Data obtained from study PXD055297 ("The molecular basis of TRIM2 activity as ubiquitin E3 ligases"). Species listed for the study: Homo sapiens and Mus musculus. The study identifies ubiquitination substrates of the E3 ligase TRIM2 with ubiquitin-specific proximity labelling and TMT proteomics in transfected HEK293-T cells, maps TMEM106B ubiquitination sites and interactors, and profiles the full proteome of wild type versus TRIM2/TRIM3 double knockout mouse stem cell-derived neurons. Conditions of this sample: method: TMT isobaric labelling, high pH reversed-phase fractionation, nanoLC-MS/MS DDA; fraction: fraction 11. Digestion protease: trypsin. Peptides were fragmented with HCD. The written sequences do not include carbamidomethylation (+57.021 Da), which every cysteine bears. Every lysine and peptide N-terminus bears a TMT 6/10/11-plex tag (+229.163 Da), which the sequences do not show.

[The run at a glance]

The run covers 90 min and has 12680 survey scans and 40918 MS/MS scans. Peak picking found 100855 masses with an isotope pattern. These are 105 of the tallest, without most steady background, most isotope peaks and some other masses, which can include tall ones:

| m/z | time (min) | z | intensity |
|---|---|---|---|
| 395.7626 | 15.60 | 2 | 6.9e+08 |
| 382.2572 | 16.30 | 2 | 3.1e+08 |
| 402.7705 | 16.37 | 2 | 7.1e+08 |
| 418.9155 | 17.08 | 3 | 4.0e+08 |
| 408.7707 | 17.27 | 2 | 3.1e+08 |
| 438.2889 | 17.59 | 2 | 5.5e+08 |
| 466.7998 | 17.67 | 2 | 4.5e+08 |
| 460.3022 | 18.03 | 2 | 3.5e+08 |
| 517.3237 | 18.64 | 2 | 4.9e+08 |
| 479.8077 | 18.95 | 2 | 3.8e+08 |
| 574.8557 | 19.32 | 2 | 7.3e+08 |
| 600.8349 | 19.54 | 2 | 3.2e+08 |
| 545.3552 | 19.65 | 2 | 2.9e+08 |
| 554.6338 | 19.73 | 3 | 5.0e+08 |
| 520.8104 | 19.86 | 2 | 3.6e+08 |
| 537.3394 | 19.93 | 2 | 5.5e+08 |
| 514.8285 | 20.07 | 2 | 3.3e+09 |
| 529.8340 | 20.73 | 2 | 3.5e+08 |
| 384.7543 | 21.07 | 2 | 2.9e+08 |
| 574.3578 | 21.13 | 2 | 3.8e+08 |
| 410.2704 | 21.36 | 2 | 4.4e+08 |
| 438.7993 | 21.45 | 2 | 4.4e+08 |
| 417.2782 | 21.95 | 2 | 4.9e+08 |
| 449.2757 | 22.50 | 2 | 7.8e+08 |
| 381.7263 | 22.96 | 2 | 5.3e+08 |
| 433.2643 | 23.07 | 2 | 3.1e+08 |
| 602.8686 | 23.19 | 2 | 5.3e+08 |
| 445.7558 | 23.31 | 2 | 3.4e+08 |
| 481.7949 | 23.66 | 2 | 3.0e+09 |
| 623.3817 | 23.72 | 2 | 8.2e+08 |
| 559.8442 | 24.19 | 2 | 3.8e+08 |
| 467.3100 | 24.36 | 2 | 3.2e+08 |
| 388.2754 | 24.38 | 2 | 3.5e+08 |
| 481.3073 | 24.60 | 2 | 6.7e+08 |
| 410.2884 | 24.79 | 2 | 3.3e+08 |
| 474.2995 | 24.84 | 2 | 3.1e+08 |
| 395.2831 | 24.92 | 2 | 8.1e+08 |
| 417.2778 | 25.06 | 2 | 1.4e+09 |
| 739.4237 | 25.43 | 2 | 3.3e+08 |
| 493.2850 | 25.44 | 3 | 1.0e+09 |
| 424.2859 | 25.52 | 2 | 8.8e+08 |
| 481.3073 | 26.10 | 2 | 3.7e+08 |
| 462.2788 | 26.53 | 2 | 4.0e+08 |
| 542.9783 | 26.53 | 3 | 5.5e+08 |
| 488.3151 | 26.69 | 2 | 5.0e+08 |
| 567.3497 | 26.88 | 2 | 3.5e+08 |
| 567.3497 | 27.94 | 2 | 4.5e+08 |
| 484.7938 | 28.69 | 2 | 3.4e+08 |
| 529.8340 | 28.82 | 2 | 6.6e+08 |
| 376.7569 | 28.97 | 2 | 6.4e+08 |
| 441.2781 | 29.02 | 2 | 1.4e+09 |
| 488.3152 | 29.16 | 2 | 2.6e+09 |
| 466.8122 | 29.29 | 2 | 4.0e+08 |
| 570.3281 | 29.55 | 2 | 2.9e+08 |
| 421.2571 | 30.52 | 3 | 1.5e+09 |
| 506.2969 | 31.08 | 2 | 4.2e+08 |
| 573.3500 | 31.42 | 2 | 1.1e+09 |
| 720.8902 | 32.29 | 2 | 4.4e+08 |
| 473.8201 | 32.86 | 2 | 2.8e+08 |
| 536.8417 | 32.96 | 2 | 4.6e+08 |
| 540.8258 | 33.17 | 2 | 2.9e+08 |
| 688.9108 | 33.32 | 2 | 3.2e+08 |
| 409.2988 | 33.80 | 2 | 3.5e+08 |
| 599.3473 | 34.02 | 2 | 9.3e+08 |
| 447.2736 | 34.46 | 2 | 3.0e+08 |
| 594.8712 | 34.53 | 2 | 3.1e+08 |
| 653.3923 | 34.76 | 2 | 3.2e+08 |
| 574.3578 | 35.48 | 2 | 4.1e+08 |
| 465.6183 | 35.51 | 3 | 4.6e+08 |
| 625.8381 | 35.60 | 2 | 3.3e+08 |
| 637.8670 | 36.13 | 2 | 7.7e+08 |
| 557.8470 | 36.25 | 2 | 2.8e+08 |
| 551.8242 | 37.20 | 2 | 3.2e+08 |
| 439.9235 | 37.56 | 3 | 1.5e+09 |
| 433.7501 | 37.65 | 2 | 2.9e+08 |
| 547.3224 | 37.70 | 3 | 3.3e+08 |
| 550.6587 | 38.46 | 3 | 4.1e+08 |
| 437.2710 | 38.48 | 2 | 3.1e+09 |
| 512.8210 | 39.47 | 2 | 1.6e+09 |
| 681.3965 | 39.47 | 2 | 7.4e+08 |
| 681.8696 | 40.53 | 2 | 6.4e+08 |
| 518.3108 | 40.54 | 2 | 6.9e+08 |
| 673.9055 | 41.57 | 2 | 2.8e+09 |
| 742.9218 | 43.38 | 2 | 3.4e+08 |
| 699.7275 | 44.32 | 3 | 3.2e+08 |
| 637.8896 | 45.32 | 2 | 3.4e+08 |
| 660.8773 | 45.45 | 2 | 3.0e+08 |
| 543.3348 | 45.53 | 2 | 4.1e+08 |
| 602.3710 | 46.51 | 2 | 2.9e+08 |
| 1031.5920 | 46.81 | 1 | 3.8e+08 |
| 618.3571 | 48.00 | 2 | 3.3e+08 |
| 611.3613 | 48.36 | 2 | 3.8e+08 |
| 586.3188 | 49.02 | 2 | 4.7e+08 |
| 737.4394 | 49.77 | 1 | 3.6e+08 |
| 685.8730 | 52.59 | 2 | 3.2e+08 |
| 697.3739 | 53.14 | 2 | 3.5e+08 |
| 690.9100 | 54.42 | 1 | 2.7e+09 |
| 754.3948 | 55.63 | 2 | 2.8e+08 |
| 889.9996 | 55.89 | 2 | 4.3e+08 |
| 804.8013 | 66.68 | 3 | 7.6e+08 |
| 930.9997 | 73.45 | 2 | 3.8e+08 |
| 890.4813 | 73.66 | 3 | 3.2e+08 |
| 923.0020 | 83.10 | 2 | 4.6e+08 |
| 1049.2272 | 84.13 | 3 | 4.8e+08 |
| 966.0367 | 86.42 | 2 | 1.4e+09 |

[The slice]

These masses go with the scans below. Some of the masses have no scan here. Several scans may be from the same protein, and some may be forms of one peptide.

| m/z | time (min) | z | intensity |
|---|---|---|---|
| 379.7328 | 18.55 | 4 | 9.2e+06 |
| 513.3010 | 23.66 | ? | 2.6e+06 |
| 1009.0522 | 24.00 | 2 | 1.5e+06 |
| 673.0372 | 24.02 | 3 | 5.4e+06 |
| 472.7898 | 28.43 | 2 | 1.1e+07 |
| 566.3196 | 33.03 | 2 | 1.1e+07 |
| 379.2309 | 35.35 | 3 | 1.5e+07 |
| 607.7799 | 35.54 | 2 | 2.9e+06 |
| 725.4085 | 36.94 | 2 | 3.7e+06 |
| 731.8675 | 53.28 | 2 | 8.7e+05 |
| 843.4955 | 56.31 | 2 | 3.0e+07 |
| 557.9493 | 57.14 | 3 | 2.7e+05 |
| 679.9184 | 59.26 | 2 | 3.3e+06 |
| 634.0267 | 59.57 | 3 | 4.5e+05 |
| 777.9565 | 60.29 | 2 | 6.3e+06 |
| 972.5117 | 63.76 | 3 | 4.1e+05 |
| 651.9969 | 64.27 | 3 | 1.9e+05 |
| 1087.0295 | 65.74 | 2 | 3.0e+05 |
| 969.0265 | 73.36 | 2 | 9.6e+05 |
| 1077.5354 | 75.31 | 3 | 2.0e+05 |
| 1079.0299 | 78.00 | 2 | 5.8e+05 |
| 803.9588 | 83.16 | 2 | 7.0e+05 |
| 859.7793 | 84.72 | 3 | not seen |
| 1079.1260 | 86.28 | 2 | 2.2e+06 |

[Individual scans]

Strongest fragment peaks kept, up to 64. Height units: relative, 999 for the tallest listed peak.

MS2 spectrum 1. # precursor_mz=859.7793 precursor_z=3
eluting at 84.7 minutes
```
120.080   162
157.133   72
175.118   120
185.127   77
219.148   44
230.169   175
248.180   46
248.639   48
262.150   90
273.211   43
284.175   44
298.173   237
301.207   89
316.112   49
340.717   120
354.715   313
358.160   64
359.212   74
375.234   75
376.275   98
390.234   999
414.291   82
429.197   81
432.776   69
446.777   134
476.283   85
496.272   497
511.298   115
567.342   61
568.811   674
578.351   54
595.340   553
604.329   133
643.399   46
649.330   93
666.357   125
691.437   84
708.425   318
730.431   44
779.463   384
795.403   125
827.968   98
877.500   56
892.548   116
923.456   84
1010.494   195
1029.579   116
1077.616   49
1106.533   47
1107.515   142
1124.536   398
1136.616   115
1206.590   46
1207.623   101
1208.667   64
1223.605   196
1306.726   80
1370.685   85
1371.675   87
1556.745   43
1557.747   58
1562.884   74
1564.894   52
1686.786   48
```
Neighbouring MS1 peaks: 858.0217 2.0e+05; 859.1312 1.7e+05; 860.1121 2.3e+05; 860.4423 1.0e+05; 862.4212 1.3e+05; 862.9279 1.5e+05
Fragment annotation: 120.080 = imm F; 157.133 = internal IA-CO; 175.118 = y1; 185.127 = internal IA; 230.169 = tag ion; 248.639 = b2^2+; 262.150 = y2; 298.173 = b3^2+; 316.112 = internal EDA; 354.715 = b4^2+; 358.160 = internal IED; 359.212 = b1; 375.234 = y3; 390.234 = b5^2+; 429.197 = internal AIED; 446.777 = b6^2+; 476.283 = y4; 496.272 = b2; 511.298 = b7^2+; 567.342 = a3; 568.811 = b8^2+; 595.340 = b3; 604.329 = b9^2+; 649.330 = y5-NH3; 666.357 = y5; 708.425 = b4; 779.463 = b5; 795.403 = y6; 892.548 = b6; 923.456 = y7; 1010.494 = y8; 1106.533 = y9-H2O; 1107.515 = y9-NH3; 1124.536 = y9; 1136.616 = b8; 1206.590 = y10-NH3; 1223.605 = y10; 1370.685 = y11; 1556.745 = y13; 1557.747 = y13 isotope
Sequence: EHVIAIEDAFVNSQEW[Trp->Kynurenin]TLSR
Confidence: probable
From: Arf-GAP with GTPase, ANK repeat and PH domain-containing protein 1 (Agap1, Q8BXK8)

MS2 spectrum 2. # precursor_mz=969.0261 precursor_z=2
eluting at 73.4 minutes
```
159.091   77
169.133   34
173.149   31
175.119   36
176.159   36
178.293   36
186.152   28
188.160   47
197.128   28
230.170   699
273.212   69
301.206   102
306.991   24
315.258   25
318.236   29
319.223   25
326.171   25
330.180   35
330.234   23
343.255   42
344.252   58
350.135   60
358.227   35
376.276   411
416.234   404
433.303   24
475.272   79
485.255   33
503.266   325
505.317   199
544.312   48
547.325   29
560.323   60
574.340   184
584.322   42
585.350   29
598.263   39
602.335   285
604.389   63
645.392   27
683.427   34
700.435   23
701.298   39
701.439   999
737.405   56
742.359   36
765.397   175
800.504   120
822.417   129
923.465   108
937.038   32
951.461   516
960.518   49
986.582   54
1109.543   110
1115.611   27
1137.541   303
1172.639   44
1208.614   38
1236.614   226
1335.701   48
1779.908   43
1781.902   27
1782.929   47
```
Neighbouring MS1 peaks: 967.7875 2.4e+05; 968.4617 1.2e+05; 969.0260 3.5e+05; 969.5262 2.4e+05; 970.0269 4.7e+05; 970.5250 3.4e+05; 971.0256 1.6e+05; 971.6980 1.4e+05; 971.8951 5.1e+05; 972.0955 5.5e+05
Fragment annotation: 159.091 = imm W; 169.133 = internal VP-CO; 197.128 = internal VP; 230.170 = tag ion; 273.212 = a1; 301.206 = b1; 326.171 = internal PVE; 350.135 = internal YGE; 376.276 = y1; 416.234 = b2; 475.272 = a3; 485.255 = b3-H2O; 503.266 = b3; 505.317 = y2; 574.340 = a4; 584.322 = b4-H2O; 602.335 = b4; 604.389 = y3; 683.427 = y4-H2O; 701.439 = y4; 737.405 = a5; 765.397 = b5; 800.504 = y5; 822.417 = b6; 923.465 = a7; 951.461 = b7; 960.518 = p-NH3^2+; 986.582 = y6; 1109.543 = a8; 1137.541 = b8; 1172.639 = y8; 1208.614 = a9; 1236.614 = b9; 1335.701 = y9
Sequence: ADSVYGEWVPVEK
Confidence: confident
From: Protein SON (Son, Q9QX47)

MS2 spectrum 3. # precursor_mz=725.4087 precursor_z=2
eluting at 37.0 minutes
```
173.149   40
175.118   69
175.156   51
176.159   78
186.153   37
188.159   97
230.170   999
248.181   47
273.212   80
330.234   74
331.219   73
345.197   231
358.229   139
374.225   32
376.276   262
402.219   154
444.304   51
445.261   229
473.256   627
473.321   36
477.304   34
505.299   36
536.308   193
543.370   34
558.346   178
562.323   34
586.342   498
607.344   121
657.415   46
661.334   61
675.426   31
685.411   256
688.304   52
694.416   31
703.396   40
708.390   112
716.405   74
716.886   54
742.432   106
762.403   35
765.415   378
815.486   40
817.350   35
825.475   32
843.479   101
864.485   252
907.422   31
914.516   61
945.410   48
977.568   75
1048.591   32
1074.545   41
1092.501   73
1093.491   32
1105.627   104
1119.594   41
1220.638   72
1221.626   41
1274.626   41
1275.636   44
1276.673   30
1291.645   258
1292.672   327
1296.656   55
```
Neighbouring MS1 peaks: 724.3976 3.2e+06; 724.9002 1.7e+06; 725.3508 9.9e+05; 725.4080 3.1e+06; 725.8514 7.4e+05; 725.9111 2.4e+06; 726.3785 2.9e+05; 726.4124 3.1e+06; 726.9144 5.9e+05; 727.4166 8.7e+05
Fragment annotation: 230.170 = tag ion; 345.197 = b1; 374.225 = a2; 376.276 = y1; 402.219 = b2; 445.261 = a3; 473.256 = b3; 536.308 = y2; 558.346 = a4; 586.342 = b4; 607.344 = y3; 657.415 = a5; 685.411 = b5; 708.390 = y4; 716.405 = p-H2O^2+; 742.432 = b6; 765.415 = y5; 815.486 = a7; 825.475 = b7-H2O; 843.479 = b7; 864.485 = y6; 914.516 = b8; 977.568 = y7; 1074.545 = b9; 1105.627 = y9
Sequence: DGAIVGTACK
Confidence: possible
Runners-up: DGALVGTACK [unlikely]
From: Coronin-7 (Coro7, Q9D2V7)

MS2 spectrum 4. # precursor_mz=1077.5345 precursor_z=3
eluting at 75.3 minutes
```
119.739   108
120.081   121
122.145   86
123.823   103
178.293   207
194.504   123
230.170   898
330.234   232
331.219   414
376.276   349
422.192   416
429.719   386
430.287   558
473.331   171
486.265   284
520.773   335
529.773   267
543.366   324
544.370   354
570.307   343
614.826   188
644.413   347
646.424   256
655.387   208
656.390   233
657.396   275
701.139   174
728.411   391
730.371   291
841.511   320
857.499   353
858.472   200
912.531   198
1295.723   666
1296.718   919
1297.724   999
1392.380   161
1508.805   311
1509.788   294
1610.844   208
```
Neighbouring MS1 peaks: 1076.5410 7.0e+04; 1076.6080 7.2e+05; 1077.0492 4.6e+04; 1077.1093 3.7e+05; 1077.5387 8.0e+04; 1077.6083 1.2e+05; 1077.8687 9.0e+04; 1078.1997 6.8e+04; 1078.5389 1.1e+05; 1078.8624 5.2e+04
Fragment annotation: no assignments
Sequence: no peptide assigned

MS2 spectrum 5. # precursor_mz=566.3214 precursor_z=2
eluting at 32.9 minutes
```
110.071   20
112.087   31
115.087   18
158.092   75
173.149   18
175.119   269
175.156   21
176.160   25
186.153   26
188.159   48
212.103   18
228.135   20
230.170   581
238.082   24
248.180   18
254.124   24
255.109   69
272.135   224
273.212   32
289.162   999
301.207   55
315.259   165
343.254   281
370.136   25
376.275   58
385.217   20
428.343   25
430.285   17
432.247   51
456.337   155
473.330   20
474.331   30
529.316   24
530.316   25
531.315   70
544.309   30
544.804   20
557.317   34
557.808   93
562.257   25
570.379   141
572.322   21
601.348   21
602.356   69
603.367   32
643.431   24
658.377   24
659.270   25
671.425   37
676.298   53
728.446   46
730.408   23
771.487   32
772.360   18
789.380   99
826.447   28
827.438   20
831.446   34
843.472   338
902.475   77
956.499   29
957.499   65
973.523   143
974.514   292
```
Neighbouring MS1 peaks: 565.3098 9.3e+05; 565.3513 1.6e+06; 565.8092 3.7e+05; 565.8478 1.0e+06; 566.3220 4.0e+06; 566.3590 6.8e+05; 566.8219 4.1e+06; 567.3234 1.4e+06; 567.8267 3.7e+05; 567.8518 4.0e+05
Fragment annotation: 112.087 = imm R-NH3; 158.092 = y1-NH3; 175.119 = y1; 228.135 = internal LN; 230.170 = tag ion; 272.135 = y2-NH3; 289.162 = y2; 315.259 = a1; 343.254 = b1; 428.343 = a2; 456.337 = b2; 557.317 = p-H2O^2+; 557.808 = p-NH3^2+; 562.257 = y5; 570.379 = b3; 643.431 = a4; 659.270 = y6-NH3; 671.425 = b4; 676.298 = y6; 728.446 = b5; 772.360 = y7-NH3; 789.380 = y7; 826.447 = b6-NH3; 843.472 = b6
Sequence: LLNTGDNR
Confidence: confident
From: Small ribosomal subunit protein mS39 (Ptcd3, Q14C51)

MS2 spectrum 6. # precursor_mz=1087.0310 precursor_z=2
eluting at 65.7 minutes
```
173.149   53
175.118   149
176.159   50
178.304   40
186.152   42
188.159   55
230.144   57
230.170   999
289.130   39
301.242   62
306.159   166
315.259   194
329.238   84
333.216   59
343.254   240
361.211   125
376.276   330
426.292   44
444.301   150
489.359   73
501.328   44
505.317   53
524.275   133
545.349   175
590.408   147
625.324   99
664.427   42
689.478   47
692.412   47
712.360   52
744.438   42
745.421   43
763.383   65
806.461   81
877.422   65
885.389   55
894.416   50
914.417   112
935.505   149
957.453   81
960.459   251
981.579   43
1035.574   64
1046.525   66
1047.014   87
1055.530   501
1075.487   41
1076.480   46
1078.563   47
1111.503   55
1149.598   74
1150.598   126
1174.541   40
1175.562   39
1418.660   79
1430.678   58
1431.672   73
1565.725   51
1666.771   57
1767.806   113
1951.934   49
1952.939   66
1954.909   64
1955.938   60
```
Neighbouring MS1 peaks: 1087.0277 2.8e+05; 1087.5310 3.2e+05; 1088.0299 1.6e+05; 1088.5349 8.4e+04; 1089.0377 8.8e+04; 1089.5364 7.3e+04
Fragment annotation: 175.118 = y1; 230.170 = tag ion; 289.130 = y2-NH3; 306.159 = y2; 315.259 = a1; 343.254 = b1; 426.292 = b2-H2O; 444.301 = b2; 545.349 = b3; 664.427 = a4; 692.412 = b4; 806.461 = b5; 877.422 = y7; 935.505 = b6; 960.459 = y8-CH4SO; 1075.487 = y9-CH4SO; 1149.598 = b8
Sequence: LTTFNEVDM[Oxidation]SNIQEMR
Confidence: confident
From: Dihydrolipoyllysine-residue succinyltransferase component of 2-oxoglutarate dehydrogenase complex, mitochondrial (Dlst, Q9D2G2)

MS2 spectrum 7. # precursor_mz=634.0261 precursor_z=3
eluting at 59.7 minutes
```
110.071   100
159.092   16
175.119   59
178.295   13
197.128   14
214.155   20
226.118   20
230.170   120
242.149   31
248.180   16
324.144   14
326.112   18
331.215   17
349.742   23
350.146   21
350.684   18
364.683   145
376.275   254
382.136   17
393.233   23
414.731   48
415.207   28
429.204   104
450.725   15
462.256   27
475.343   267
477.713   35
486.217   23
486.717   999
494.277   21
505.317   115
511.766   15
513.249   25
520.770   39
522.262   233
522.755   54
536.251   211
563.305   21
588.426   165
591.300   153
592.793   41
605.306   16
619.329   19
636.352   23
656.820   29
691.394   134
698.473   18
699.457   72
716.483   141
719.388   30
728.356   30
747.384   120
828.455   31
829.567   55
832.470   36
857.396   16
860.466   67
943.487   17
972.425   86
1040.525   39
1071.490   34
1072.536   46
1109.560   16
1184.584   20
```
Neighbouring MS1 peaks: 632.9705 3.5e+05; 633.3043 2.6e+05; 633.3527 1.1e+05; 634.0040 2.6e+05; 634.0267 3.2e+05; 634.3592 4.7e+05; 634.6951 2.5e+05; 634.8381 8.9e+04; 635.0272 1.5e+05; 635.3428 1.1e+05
Fragment annotation: 110.071 = imm H; 214.155 = internal IQ-CO; 230.170 = tag ion; 242.149 = internal IQ; 331.215 = b1; 364.683 = b4^2+; 376.275 = y1; 382.136 = internal HED; 429.204 = b5^2+; 462.256 = b2; 475.343 = y2; 477.713 = b6-H2O^2+; 486.717 = b6^2+; 536.251 = b7^2+; 563.305 = a3; 588.426 = y3; 591.300 = b3; 592.793 = b8^2+; 656.820 = b9^2+; 698.473 = y4-H2O; 699.457 = y4-NH3; 716.483 = y4; 728.356 = b4; 829.567 = y5; 857.396 = b5; 972.425 = b6; 1071.490 = b7; 1184.584 = b8
Sequence: TMEHEDVIQIVK
Confidence: confident
From: Developmentally-regulated GTP-binding protein 2 (Drg2, Q9QXB9)

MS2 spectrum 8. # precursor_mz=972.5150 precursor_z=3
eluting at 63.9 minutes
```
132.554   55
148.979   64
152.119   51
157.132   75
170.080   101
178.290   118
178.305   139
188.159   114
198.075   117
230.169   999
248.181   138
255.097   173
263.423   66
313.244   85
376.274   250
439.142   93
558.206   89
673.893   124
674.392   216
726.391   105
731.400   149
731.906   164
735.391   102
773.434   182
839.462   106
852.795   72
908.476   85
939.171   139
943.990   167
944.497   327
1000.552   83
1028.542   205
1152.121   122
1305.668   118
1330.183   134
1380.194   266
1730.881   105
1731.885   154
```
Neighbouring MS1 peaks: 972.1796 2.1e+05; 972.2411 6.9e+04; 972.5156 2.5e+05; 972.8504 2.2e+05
Fragment annotation: no assignments
Sequence: unassigned

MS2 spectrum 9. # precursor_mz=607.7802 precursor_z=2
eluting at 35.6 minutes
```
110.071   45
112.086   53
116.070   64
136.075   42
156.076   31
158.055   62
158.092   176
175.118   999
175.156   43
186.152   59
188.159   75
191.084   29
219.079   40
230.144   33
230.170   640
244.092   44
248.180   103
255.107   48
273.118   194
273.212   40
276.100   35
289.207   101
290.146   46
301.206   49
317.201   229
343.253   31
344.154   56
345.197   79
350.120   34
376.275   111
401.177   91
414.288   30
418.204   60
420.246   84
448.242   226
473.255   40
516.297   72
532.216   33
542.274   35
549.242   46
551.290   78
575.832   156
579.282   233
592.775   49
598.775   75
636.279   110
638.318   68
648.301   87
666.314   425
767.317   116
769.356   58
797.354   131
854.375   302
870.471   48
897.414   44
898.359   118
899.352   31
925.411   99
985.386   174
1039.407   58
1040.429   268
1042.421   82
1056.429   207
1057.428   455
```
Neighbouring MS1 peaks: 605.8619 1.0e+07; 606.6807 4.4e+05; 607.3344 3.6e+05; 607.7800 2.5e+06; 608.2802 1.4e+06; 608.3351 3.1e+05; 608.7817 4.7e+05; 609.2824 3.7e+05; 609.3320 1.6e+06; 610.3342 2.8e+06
Fragment annotation: 112.086 = imm R-NH3; 158.092 = y1-NH3; 175.118 = y1; 191.084 = internal MS-CO; 219.079 = internal MS; 230.170 = tag ion; 244.092 = internal GAD; 273.118 = y2-NH3; 276.100 = internal SMG; 289.207 = a1; 290.146 = y2; 317.201 = b1; 344.154 = y3-NH3; 350.120 = internal MMS; 401.177 = y4-NH3; 418.204 = y4; 420.246 = a2; 448.242 = b2; 532.216 = y5-NH3; 549.242 = y5; 551.290 = a3; 579.282 = b3; 598.775 = p-H2O^2+; 636.279 = y6; 638.318 = a4; 648.301 = b4-H2O; 666.314 = b4; 767.317 = y7; 769.356 = a5; 797.354 = b5; 854.375 = b6; 897.414 = a7; 898.359 = y8; 925.411 = b7; 1040.429 = b8
Sequence: SMMSMGADR
Confidence: confident
From: Protein SON (Son, Q9QX47)

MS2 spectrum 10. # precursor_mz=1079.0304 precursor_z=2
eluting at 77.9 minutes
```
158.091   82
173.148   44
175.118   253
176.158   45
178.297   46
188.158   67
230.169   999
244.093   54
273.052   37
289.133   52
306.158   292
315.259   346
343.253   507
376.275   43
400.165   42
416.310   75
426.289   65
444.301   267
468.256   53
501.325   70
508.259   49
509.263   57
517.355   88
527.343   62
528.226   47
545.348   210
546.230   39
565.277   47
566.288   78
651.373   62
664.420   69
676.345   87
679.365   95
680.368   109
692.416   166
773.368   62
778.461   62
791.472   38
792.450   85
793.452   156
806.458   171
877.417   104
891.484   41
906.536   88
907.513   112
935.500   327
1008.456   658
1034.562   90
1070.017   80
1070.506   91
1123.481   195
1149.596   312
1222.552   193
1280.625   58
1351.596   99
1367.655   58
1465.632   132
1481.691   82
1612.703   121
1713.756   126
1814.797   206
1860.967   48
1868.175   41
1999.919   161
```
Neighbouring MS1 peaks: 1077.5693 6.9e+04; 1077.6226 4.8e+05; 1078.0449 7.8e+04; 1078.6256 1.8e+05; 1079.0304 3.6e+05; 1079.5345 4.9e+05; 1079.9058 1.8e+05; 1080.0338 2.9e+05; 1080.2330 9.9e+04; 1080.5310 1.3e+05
Relative to scan 6, this peptide measures about 16.00 Da lighter. Recurring here: scan 6's b3, b4, b5, b6, b8, y1, y2 and y7.
Fragment annotation: 158.091 = y1-NH3; 175.118 = y1; 230.169 = tag ion; 244.093 = internal NE; 289.133 = y2-NH3; 306.158 = y2; 315.259 = a1; 343.253 = b1; 416.310 = a2; 426.289 = b2-H2O; 444.301 = b2; 517.355 = a3; 545.348 = b3; 546.230 = y4-NH3; 664.420 = a4; 676.345 = y5; 692.416 = b4; 778.461 = a5; 806.458 = b5; 877.417 = y7; 935.500 = b6; 1008.456 = y8; 1034.562 = b7; 1070.017 = p-H2O^2+; 1070.506 = p-NH3^2+; 1123.481 = y9; 1149.596 = b8; 1222.552 = y10; 1280.625 = b9; 1351.596 = y11; 1367.655 = b10; 1465.632 = y12; 1612.703 = y13; 1713.756 = y14; 1814.797 = y15
Sequence: LTTFNEVDMSNIQEMR
Confidence: confident
From: Dihydrolipoyllysine-residue succinyltransferase component of 2-oxoglutarate dehydrogenase complex, mitochondrial (Dlst, Q9D2G2)

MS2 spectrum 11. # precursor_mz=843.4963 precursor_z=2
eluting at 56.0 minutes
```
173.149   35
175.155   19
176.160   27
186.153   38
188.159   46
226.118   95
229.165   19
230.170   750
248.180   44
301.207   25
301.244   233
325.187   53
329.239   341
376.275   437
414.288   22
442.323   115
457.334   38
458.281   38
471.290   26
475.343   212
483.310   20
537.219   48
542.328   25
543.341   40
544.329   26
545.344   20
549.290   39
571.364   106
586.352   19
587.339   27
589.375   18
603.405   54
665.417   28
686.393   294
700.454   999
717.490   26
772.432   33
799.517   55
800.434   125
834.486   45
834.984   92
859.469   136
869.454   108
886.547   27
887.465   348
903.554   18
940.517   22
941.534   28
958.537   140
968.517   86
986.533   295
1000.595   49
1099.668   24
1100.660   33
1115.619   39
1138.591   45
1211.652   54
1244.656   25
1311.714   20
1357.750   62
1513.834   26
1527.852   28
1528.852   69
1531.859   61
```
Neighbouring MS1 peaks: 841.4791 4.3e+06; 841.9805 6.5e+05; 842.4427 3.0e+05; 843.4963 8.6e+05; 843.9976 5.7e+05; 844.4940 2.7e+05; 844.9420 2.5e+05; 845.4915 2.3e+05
Fragment annotation: 226.118 = internal PQ; 230.170 = tag ion; 301.244 = a1; 325.187 = internal VPQ; 329.239 = b1; 376.275 = y1; 442.323 = b2; 457.334 = y2-H2O; 475.343 = y2; 571.364 = b3; 603.405 = y3; 686.393 = b4; 700.454 = y4; 799.517 = y5; 800.434 = b5; 834.486 = p-H2O^2+; 834.984 = p-NH3^2+; 859.469 = a6; 869.454 = b6-H2O; 886.547 = y6; 887.465 = b6; 958.537 = a7; 968.517 = b7-H2O; 986.533 = b7; 1000.595 = y7; 1115.619 = y8; 1211.652 = b9; 1244.656 = y9; 1357.750 = y10
Sequence: VLEDNSVPQVK
Confidence: confident
From: Pyruvate dehydrogenase E1 component subunit beta, mitochondrial (Pdhb, Q9D051)

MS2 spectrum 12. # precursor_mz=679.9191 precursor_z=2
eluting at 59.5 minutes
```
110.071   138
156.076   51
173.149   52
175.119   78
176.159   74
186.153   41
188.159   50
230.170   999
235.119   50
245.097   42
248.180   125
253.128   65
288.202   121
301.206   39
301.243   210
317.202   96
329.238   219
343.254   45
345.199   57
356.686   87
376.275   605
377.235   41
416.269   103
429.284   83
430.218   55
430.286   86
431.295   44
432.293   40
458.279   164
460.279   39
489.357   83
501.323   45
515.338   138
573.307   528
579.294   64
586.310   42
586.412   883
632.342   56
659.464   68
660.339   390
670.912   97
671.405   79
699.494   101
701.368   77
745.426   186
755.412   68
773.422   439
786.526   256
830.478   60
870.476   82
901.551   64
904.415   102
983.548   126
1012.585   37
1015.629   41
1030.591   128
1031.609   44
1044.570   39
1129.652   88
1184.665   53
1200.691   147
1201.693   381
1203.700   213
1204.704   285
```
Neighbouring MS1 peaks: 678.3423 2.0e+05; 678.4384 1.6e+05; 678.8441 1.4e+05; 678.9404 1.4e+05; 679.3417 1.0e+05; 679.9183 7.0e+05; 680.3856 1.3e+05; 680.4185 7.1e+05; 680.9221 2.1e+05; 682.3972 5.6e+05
Fragment annotation: 230.170 = tag ion; 301.243 = a1; 329.238 = b1; 376.275 = y1; 430.286 = a2; 458.279 = b2; 489.357 = y2; 573.307 = b3; 586.412 = y3; 632.342 = a4; 660.339 = b4; 670.912 = p-H2O^2+; 671.405 = p-NH3^2+; 699.494 = y4; 745.426 = a5; 755.412 = b5-H2O; 773.422 = b5; 786.526 = y5; 870.476 = b6; 901.551 = y6; 983.548 = b7; 1012.585 = y7-H2O; 1030.591 = y7
Sequence: VEDSLPIK
Confidence: confident
From: Protein SON (Son, Q9QX47)

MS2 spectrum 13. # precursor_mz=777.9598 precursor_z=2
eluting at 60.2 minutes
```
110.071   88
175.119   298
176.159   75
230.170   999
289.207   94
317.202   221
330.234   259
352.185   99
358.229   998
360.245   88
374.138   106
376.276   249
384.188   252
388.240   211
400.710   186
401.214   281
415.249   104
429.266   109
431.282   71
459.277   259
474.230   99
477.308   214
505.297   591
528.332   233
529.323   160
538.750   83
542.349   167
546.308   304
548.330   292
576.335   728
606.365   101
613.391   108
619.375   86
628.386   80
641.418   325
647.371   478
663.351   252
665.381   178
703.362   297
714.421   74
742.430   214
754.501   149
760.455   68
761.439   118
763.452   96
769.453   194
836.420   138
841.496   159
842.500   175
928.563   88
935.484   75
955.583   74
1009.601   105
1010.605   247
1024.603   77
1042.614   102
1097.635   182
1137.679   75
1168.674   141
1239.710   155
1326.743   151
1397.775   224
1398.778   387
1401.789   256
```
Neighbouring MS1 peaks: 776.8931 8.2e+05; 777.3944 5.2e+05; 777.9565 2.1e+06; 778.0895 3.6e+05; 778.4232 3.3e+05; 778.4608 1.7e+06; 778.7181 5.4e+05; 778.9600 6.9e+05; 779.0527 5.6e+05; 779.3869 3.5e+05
Fragment annotation: 175.119 = y1; 230.170 = tag ion; 289.207 = a1; 317.202 = b1; 360.245 = a2; 384.188 = y3-NH3; 388.240 = b2; 401.214 = y3; 431.282 = a3; 459.277 = b3; 546.308 = b4; 714.421 = y6; 742.430 = b6; 841.496 = b7; 1009.601 = y9
Sequence: SAASPVVISIPER
Confidence: confident
From: Protein SON (Son, Q9QX47)

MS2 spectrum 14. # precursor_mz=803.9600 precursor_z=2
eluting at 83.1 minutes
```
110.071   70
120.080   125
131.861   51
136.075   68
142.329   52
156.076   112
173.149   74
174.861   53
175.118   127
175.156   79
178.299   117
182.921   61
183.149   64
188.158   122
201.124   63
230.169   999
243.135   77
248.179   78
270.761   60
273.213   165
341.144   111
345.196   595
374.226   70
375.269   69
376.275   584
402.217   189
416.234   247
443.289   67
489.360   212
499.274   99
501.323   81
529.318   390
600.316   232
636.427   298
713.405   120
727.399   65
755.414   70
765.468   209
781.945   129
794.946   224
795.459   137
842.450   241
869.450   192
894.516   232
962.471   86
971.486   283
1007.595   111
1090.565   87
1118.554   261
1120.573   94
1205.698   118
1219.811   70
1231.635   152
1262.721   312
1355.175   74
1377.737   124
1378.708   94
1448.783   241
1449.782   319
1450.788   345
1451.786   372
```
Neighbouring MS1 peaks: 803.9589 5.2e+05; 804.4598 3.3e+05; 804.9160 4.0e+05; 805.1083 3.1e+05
Fragment annotation: 120.080 = imm F; 230.169 = tag ion; 243.135 = internal LE; 345.196 = b1; 374.226 = a2; 376.275 = y1; 402.217 = b2; 489.360 = y2; 499.274 = b3; 600.316 = b4; 636.427 = y3; 713.405 = b5; 765.468 = y4; 794.946 = p-H2O^2+; 842.450 = b6; 894.516 = y5; 971.486 = b7; 1007.595 = y6; 1090.565 = a8; 1118.554 = b8; 1205.698 = y8; 1231.635 = b9; 1262.721 = y9
Sequence: DGPTLEEFLK
Confidence: confident
From: Protein NYNRIN (Nynrin, Q5DTZ0)

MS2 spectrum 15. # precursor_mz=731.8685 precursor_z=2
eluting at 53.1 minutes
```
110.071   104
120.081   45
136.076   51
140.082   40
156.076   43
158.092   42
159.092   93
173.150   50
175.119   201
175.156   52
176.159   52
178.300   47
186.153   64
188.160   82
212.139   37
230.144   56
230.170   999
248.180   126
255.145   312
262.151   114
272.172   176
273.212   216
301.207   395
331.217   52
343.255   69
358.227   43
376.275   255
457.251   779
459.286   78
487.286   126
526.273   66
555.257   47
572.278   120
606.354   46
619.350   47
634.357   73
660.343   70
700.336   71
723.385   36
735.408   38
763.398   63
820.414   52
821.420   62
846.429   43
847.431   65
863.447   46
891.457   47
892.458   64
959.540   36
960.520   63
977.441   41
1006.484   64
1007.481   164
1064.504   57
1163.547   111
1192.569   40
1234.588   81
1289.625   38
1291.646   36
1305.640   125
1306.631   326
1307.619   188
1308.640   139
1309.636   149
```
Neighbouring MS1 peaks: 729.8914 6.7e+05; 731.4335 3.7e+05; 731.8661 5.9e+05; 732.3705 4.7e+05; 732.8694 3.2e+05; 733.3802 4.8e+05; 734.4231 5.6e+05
Fragment annotation: 120.081 = imm F; 158.092 = y1-NH3; 159.092 = imm W; 175.119 = y1; 230.170 = tag ion; 255.145 = y2-NH3; 272.172 = y2; 273.212 = a1; 301.207 = b1; 457.251 = y4; 487.286 = b2; 555.257 = y5-NH3; 572.278 = y5; 606.354 = a3; 634.357 = b3; 700.336 = y7; 763.398 = b4; 820.414 = b5; 891.457 = b6; 1006.484 = b7
Sequence: AWFEGAN[Deamidated]GQPR
Confidence: confident
From: Coronin-7 (Coro7, Q9D2V7)

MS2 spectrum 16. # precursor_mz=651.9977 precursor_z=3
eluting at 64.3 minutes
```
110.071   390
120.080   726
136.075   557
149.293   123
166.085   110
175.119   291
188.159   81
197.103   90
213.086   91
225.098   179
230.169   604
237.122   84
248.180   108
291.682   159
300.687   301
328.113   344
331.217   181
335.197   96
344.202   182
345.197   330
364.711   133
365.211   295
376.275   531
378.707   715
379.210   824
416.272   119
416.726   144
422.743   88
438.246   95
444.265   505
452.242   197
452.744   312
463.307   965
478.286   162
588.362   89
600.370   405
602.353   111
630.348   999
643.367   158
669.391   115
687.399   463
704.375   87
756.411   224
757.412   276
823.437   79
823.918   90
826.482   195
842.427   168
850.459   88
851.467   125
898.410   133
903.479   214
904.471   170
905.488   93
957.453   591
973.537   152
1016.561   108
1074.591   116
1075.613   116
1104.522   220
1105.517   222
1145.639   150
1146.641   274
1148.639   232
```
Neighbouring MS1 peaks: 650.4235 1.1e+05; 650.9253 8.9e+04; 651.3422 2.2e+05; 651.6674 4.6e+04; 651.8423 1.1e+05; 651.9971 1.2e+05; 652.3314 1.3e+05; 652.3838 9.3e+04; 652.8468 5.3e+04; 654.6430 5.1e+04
Fragment annotation: 110.071 = imm H; 120.080 = imm F; 136.075 = imm Y; 197.103 = internal SH-CO; 213.086 = internal PD; 225.098 = internal SH; 230.169 = tag ion; 291.682 = y3-H2O^2+; 300.687 = y3^2+; 328.113 = internal PDD; 335.197 = y4-H2O^2+; 344.202 = y4^2+; 345.197 = b1; 376.275 = y1; 416.272 = a2; 416.726 = y5-H2O^2+; 444.265 = b2; 463.307 = y2; 600.370 = y3; 602.353 = a3; 630.348 = b3; 669.391 = y4-H2O; 687.399 = y4; 842.427 = b5; 850.459 = y5; 957.453 = b6; 1104.522 = b7; 1105.517 = b7 isotope
Sequence: DVWPDDFYSHSK
Confidence: confident
From: N-acetylglucosamine-1-phosphotransferase subunits alpha/beta (Gnptab, Q69ZN6)

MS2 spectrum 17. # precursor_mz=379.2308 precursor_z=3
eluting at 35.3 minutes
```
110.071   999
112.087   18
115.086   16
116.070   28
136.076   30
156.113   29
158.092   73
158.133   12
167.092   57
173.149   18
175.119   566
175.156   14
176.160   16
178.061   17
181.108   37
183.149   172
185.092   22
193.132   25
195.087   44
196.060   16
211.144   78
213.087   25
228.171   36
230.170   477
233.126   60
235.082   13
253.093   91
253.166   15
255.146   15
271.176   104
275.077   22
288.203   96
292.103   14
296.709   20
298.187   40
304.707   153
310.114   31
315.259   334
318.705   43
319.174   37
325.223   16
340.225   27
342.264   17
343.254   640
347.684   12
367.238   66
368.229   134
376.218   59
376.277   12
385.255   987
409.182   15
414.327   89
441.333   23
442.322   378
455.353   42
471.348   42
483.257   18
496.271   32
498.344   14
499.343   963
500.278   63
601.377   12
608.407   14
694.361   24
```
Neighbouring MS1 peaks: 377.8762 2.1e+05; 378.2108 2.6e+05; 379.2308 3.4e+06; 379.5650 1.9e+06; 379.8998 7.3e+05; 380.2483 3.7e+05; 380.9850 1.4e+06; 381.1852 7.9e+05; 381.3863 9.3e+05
Fragment annotation: 110.071 = imm H; 112.087 = imm R-NH3; 158.092 = y1-NH3; 167.092 = internal GH-CO; 175.119 = y1; 183.149 = internal PL-CO; 185.092 = internal DP-CO; 193.132 = y3^2+; 195.087 = internal GH; 211.144 = internal PL; 213.087 = internal DP; 230.170 = tag ion; 253.093 = internal HD; 271.176 = y2-NH3; 288.203 = y2; 310.114 = internal GHD; 315.259 = a1; 318.705 = b4^2+; 319.174 = y5^2+; 343.254 = b1; 347.684 = y6^2+; 368.229 = y3-NH3; 376.218 = b5^2+; 385.255 = y3; 409.182 = internal VGHD; 414.327 = a2; 442.322 = b2; 471.348 = a3; 483.257 = y4-NH3; 499.343 = b3; 500.278 = y4; 694.361 = y6
Sequence: LVGHDPLR
Confidence: confident
From: Small ribosomal subunit protein mS39 (Ptcd3, Q14C51)

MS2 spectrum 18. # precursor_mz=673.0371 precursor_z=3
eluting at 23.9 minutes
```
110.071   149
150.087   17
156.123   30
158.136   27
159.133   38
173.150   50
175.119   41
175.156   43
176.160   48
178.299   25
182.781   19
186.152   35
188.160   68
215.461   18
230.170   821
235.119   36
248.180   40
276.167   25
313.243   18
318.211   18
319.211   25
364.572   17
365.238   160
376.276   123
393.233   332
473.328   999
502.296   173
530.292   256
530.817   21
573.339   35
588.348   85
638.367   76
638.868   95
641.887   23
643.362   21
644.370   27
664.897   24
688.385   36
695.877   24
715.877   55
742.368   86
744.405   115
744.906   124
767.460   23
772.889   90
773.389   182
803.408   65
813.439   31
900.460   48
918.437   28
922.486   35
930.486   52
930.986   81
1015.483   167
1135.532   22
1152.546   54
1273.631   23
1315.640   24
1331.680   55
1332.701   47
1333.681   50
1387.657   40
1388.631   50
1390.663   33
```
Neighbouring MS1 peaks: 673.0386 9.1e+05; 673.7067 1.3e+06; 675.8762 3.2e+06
Fragment annotation: 110.071 = imm H; 230.170 = tag ion; 235.119 = internal HP; 365.238 = a1; 376.276 = y1; 393.233 = b1; 473.328 = y2; 502.296 = a2; 530.292 = b2; 530.817 = y5^2+; 588.348 = y3; 638.367 = y7^2+; 638.868 = y7^2+ isotope; 688.385 = internal DTNK; 695.877 = y8^2+; 742.368 = b4; 744.405 = y9^2+; 744.906 = y9^2+ isotope; 772.889 = b9^2+; 900.460 = internal PDTNKD
Sequence: YHPDTNKDDPK
Confidence: confident
From: DnaJ homolog subfamily A member 3, mitochondrial (Dnaja3, Q99M87)

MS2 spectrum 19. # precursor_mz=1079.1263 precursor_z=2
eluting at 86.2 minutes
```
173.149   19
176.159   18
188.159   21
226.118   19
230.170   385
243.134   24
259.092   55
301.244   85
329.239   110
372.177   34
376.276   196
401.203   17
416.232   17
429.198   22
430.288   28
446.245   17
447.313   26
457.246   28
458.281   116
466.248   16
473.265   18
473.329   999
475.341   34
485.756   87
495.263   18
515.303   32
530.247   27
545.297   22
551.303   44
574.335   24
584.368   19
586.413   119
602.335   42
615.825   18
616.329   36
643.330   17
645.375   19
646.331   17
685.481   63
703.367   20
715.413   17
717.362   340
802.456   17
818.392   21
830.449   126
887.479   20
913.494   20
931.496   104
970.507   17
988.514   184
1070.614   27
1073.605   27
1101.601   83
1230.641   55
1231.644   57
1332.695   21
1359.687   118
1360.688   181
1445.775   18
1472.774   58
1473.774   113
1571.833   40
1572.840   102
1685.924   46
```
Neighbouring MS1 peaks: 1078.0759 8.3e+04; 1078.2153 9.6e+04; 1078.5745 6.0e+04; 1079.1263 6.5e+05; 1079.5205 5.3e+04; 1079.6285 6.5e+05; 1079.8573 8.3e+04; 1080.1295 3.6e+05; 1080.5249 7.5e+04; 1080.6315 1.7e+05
Fragment annotation: 230.170 = tag ion; 243.134 = internal IE; 259.092 = internal EE; 301.244 = a1; 329.239 = b1; 372.177 = internal IEE; 376.276 = y1; 401.203 = internal TGIE; 429.198 = internal GIEE; 430.288 = a2; 458.281 = b2; 473.329 = y2; 515.303 = b3; 586.413 = y3; 602.335 = b4; 685.481 = y4; 717.362 = b5; 802.456 = a6; 830.449 = b6; 931.496 = b7; 970.507 = b8-H2O; 988.514 = b8; 1070.614 = p-NH3^2+; 1073.605 = a9; 1101.601 = b9; 1230.641 = b10; 1231.644 = b10 isotope; 1359.687 = b11; 1360.688 = b11 isotope; 1472.774 = b12; 1571.833 = b13
Sequence: VEGSDITGIEEIVIPK
Confidence: confident
From: Small ribosomal subunit protein mS39 (Ptcd3, Q14C51)

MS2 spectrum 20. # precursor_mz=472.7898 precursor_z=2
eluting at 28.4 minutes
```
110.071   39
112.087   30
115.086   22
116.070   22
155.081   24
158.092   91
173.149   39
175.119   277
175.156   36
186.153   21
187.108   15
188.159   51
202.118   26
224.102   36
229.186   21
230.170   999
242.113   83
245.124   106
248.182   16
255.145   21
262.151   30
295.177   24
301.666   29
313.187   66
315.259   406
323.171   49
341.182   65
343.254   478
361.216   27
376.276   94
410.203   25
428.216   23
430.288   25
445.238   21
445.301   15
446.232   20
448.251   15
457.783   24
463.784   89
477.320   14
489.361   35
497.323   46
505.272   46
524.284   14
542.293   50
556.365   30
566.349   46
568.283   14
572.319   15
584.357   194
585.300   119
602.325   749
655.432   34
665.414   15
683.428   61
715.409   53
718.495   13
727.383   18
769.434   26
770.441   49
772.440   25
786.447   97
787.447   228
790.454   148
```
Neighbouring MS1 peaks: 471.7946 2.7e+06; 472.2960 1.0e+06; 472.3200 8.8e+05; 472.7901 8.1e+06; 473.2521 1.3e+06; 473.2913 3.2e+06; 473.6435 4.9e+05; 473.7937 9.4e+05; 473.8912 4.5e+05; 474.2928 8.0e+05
Fragment annotation: 112.087 = imm R-NH3; 155.081 = internal PG; 158.092 = y1-NH3; 175.119 = y1; 187.108 = internal SV; 224.102 = internal PGS-H2O; 230.170 = tag ion; 242.113 = internal PGS; 245.124 = y2-NH3; 262.151 = y2; 301.666 = y6^2+; 315.259 = a1; 341.182 = internal PGSV; 343.254 = b1; 361.216 = y3; 428.216 = internal PGSVS; 448.251 = y4; 463.784 = p-H2O^2+; 497.323 = b3; 505.272 = y5; 556.365 = a4; 566.349 = b4-H2O; 584.357 = b4; 585.300 = y6-NH3; 602.325 = y6; 655.432 = a5; 665.414 = b5-H2O; 683.428 = b5
Sequence: IPGSVSR
Confidence: confident
From: BCL11 transcription factor A (Bcl11a, Q9QYE3)

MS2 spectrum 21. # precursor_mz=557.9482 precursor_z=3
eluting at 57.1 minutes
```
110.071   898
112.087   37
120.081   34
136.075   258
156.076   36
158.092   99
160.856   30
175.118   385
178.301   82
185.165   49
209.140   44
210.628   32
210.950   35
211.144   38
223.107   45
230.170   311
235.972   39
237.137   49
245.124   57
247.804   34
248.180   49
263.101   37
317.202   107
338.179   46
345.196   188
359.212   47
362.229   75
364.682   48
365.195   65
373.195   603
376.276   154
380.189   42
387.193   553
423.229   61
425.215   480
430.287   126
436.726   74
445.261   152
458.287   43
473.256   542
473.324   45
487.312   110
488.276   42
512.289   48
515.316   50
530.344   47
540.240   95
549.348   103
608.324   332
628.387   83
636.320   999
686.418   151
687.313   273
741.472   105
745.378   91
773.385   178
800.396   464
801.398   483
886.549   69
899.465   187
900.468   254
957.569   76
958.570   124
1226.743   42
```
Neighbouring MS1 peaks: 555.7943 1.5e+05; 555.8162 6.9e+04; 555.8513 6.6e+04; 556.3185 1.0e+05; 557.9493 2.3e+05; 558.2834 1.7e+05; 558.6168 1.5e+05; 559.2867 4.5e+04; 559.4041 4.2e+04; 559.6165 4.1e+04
Fragment annotation: 110.071 = imm H; 112.087 = imm R-NH3; 120.081 = imm F; 136.075 = imm Y; 158.092 = y1-NH3; 175.118 = y1; 209.140 = internal HV-CO; 230.170 = tag ion; 237.137 = internal HV; 263.101 = internal FD; 317.202 = a1; 338.179 = y2; 345.196 = b1; 387.193 = b4^2+; 425.215 = y3; 436.726 = b5^2+; 445.261 = a2; 473.256 = b2; 540.240 = y4; 608.324 = a3; 636.320 = b3; 687.313 = y5; 773.385 = b4; 800.396 = y6; 899.465 = y7
Sequence: DQYHVLFDSYR
Confidence: confident
From: N-acetylglucosamine-1-phosphotransferase subunits alpha/beta (Gnptab, Q69ZN6)

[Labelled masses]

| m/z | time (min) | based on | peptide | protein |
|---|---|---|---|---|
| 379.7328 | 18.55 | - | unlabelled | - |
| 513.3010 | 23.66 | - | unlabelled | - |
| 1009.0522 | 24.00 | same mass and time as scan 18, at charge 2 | YHPDTNKDDPK | Dnaja3 |
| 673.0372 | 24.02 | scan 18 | YHPDTNKDDPK | Dnaja3 |
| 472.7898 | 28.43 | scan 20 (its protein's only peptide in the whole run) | IPGSVSR | Bcl11a (rests on one peptide) |
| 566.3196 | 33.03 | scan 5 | LLNTGDNR | Ptcd3 |
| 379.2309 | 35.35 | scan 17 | LVGHDPLR | Ptcd3 |
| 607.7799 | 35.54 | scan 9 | SMMSMGADR | Son |
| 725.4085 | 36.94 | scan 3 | DGAIVGTACK (I or L uncertain) | Coro7 |
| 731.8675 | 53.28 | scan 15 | AWFEGAN[Deamidated]GQPR | Coro7 |
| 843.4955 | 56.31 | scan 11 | VLEDNSVPQVK | Pdhb |
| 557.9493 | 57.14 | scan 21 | DQYHVLFDSYR | Gnptab |
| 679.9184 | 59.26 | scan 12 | VEDSLPIK | Son |
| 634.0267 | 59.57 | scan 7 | TMEHEDVIQIVK | Drg2 |
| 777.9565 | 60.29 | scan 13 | SAASPVVISIPER | Son |
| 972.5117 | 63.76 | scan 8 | unlabelled | - |
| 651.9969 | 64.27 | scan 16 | DVWPDDFYSHSK | Gnptab |
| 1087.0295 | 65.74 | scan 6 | LTTFNEVDM[Oxidation]SNIQEMR | Dlst |
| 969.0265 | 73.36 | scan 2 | ADSVYGEWVPVEK | Son |
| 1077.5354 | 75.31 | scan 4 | unlabelled | - |
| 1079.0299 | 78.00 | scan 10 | LTTFNEVDMSNIQEMR | Dlst |
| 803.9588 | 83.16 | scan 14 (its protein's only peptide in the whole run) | DGPTLEEFLK | Nynrin (rests on one peptide) |
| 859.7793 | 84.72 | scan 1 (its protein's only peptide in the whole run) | EHVIAIEDAFVNSQEW[Trp->Kynurenin]TLSR | Agap1 (rests on one peptide) |
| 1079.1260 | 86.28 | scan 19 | VEGSDITGIEEIVIPK | Ptcd3 |

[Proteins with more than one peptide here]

- Scans 2, 9, 12 and 13: 4 peptides of Protein SON (Son, Q9QX47). These scans cover residues 1077-1085, 1705-1712, 1791-1803 and 2206-2218 of its 2444 residues.
- Scans 3 and 15: 2 peptides of Coronin-7 (Coro7, Q9D2V7). These scans cover residues 179-188 and 840-850 of its 922 residues.
- Scans 5, 17 and 19: 3 peptides of Small ribosomal subunit protein mS39 (Ptcd3, Q14C51). These scans cover residues 47-62, 438-445 and 447-454 of its 685 residues.
- Scans 16 and 21: 2 peptides of N-acetylglucosamine-1-phosphotransferase subunits alpha/beta (Gnptab, Q69ZN6). These scans cover residues 47-57 and 414-425 of its 1235 residues.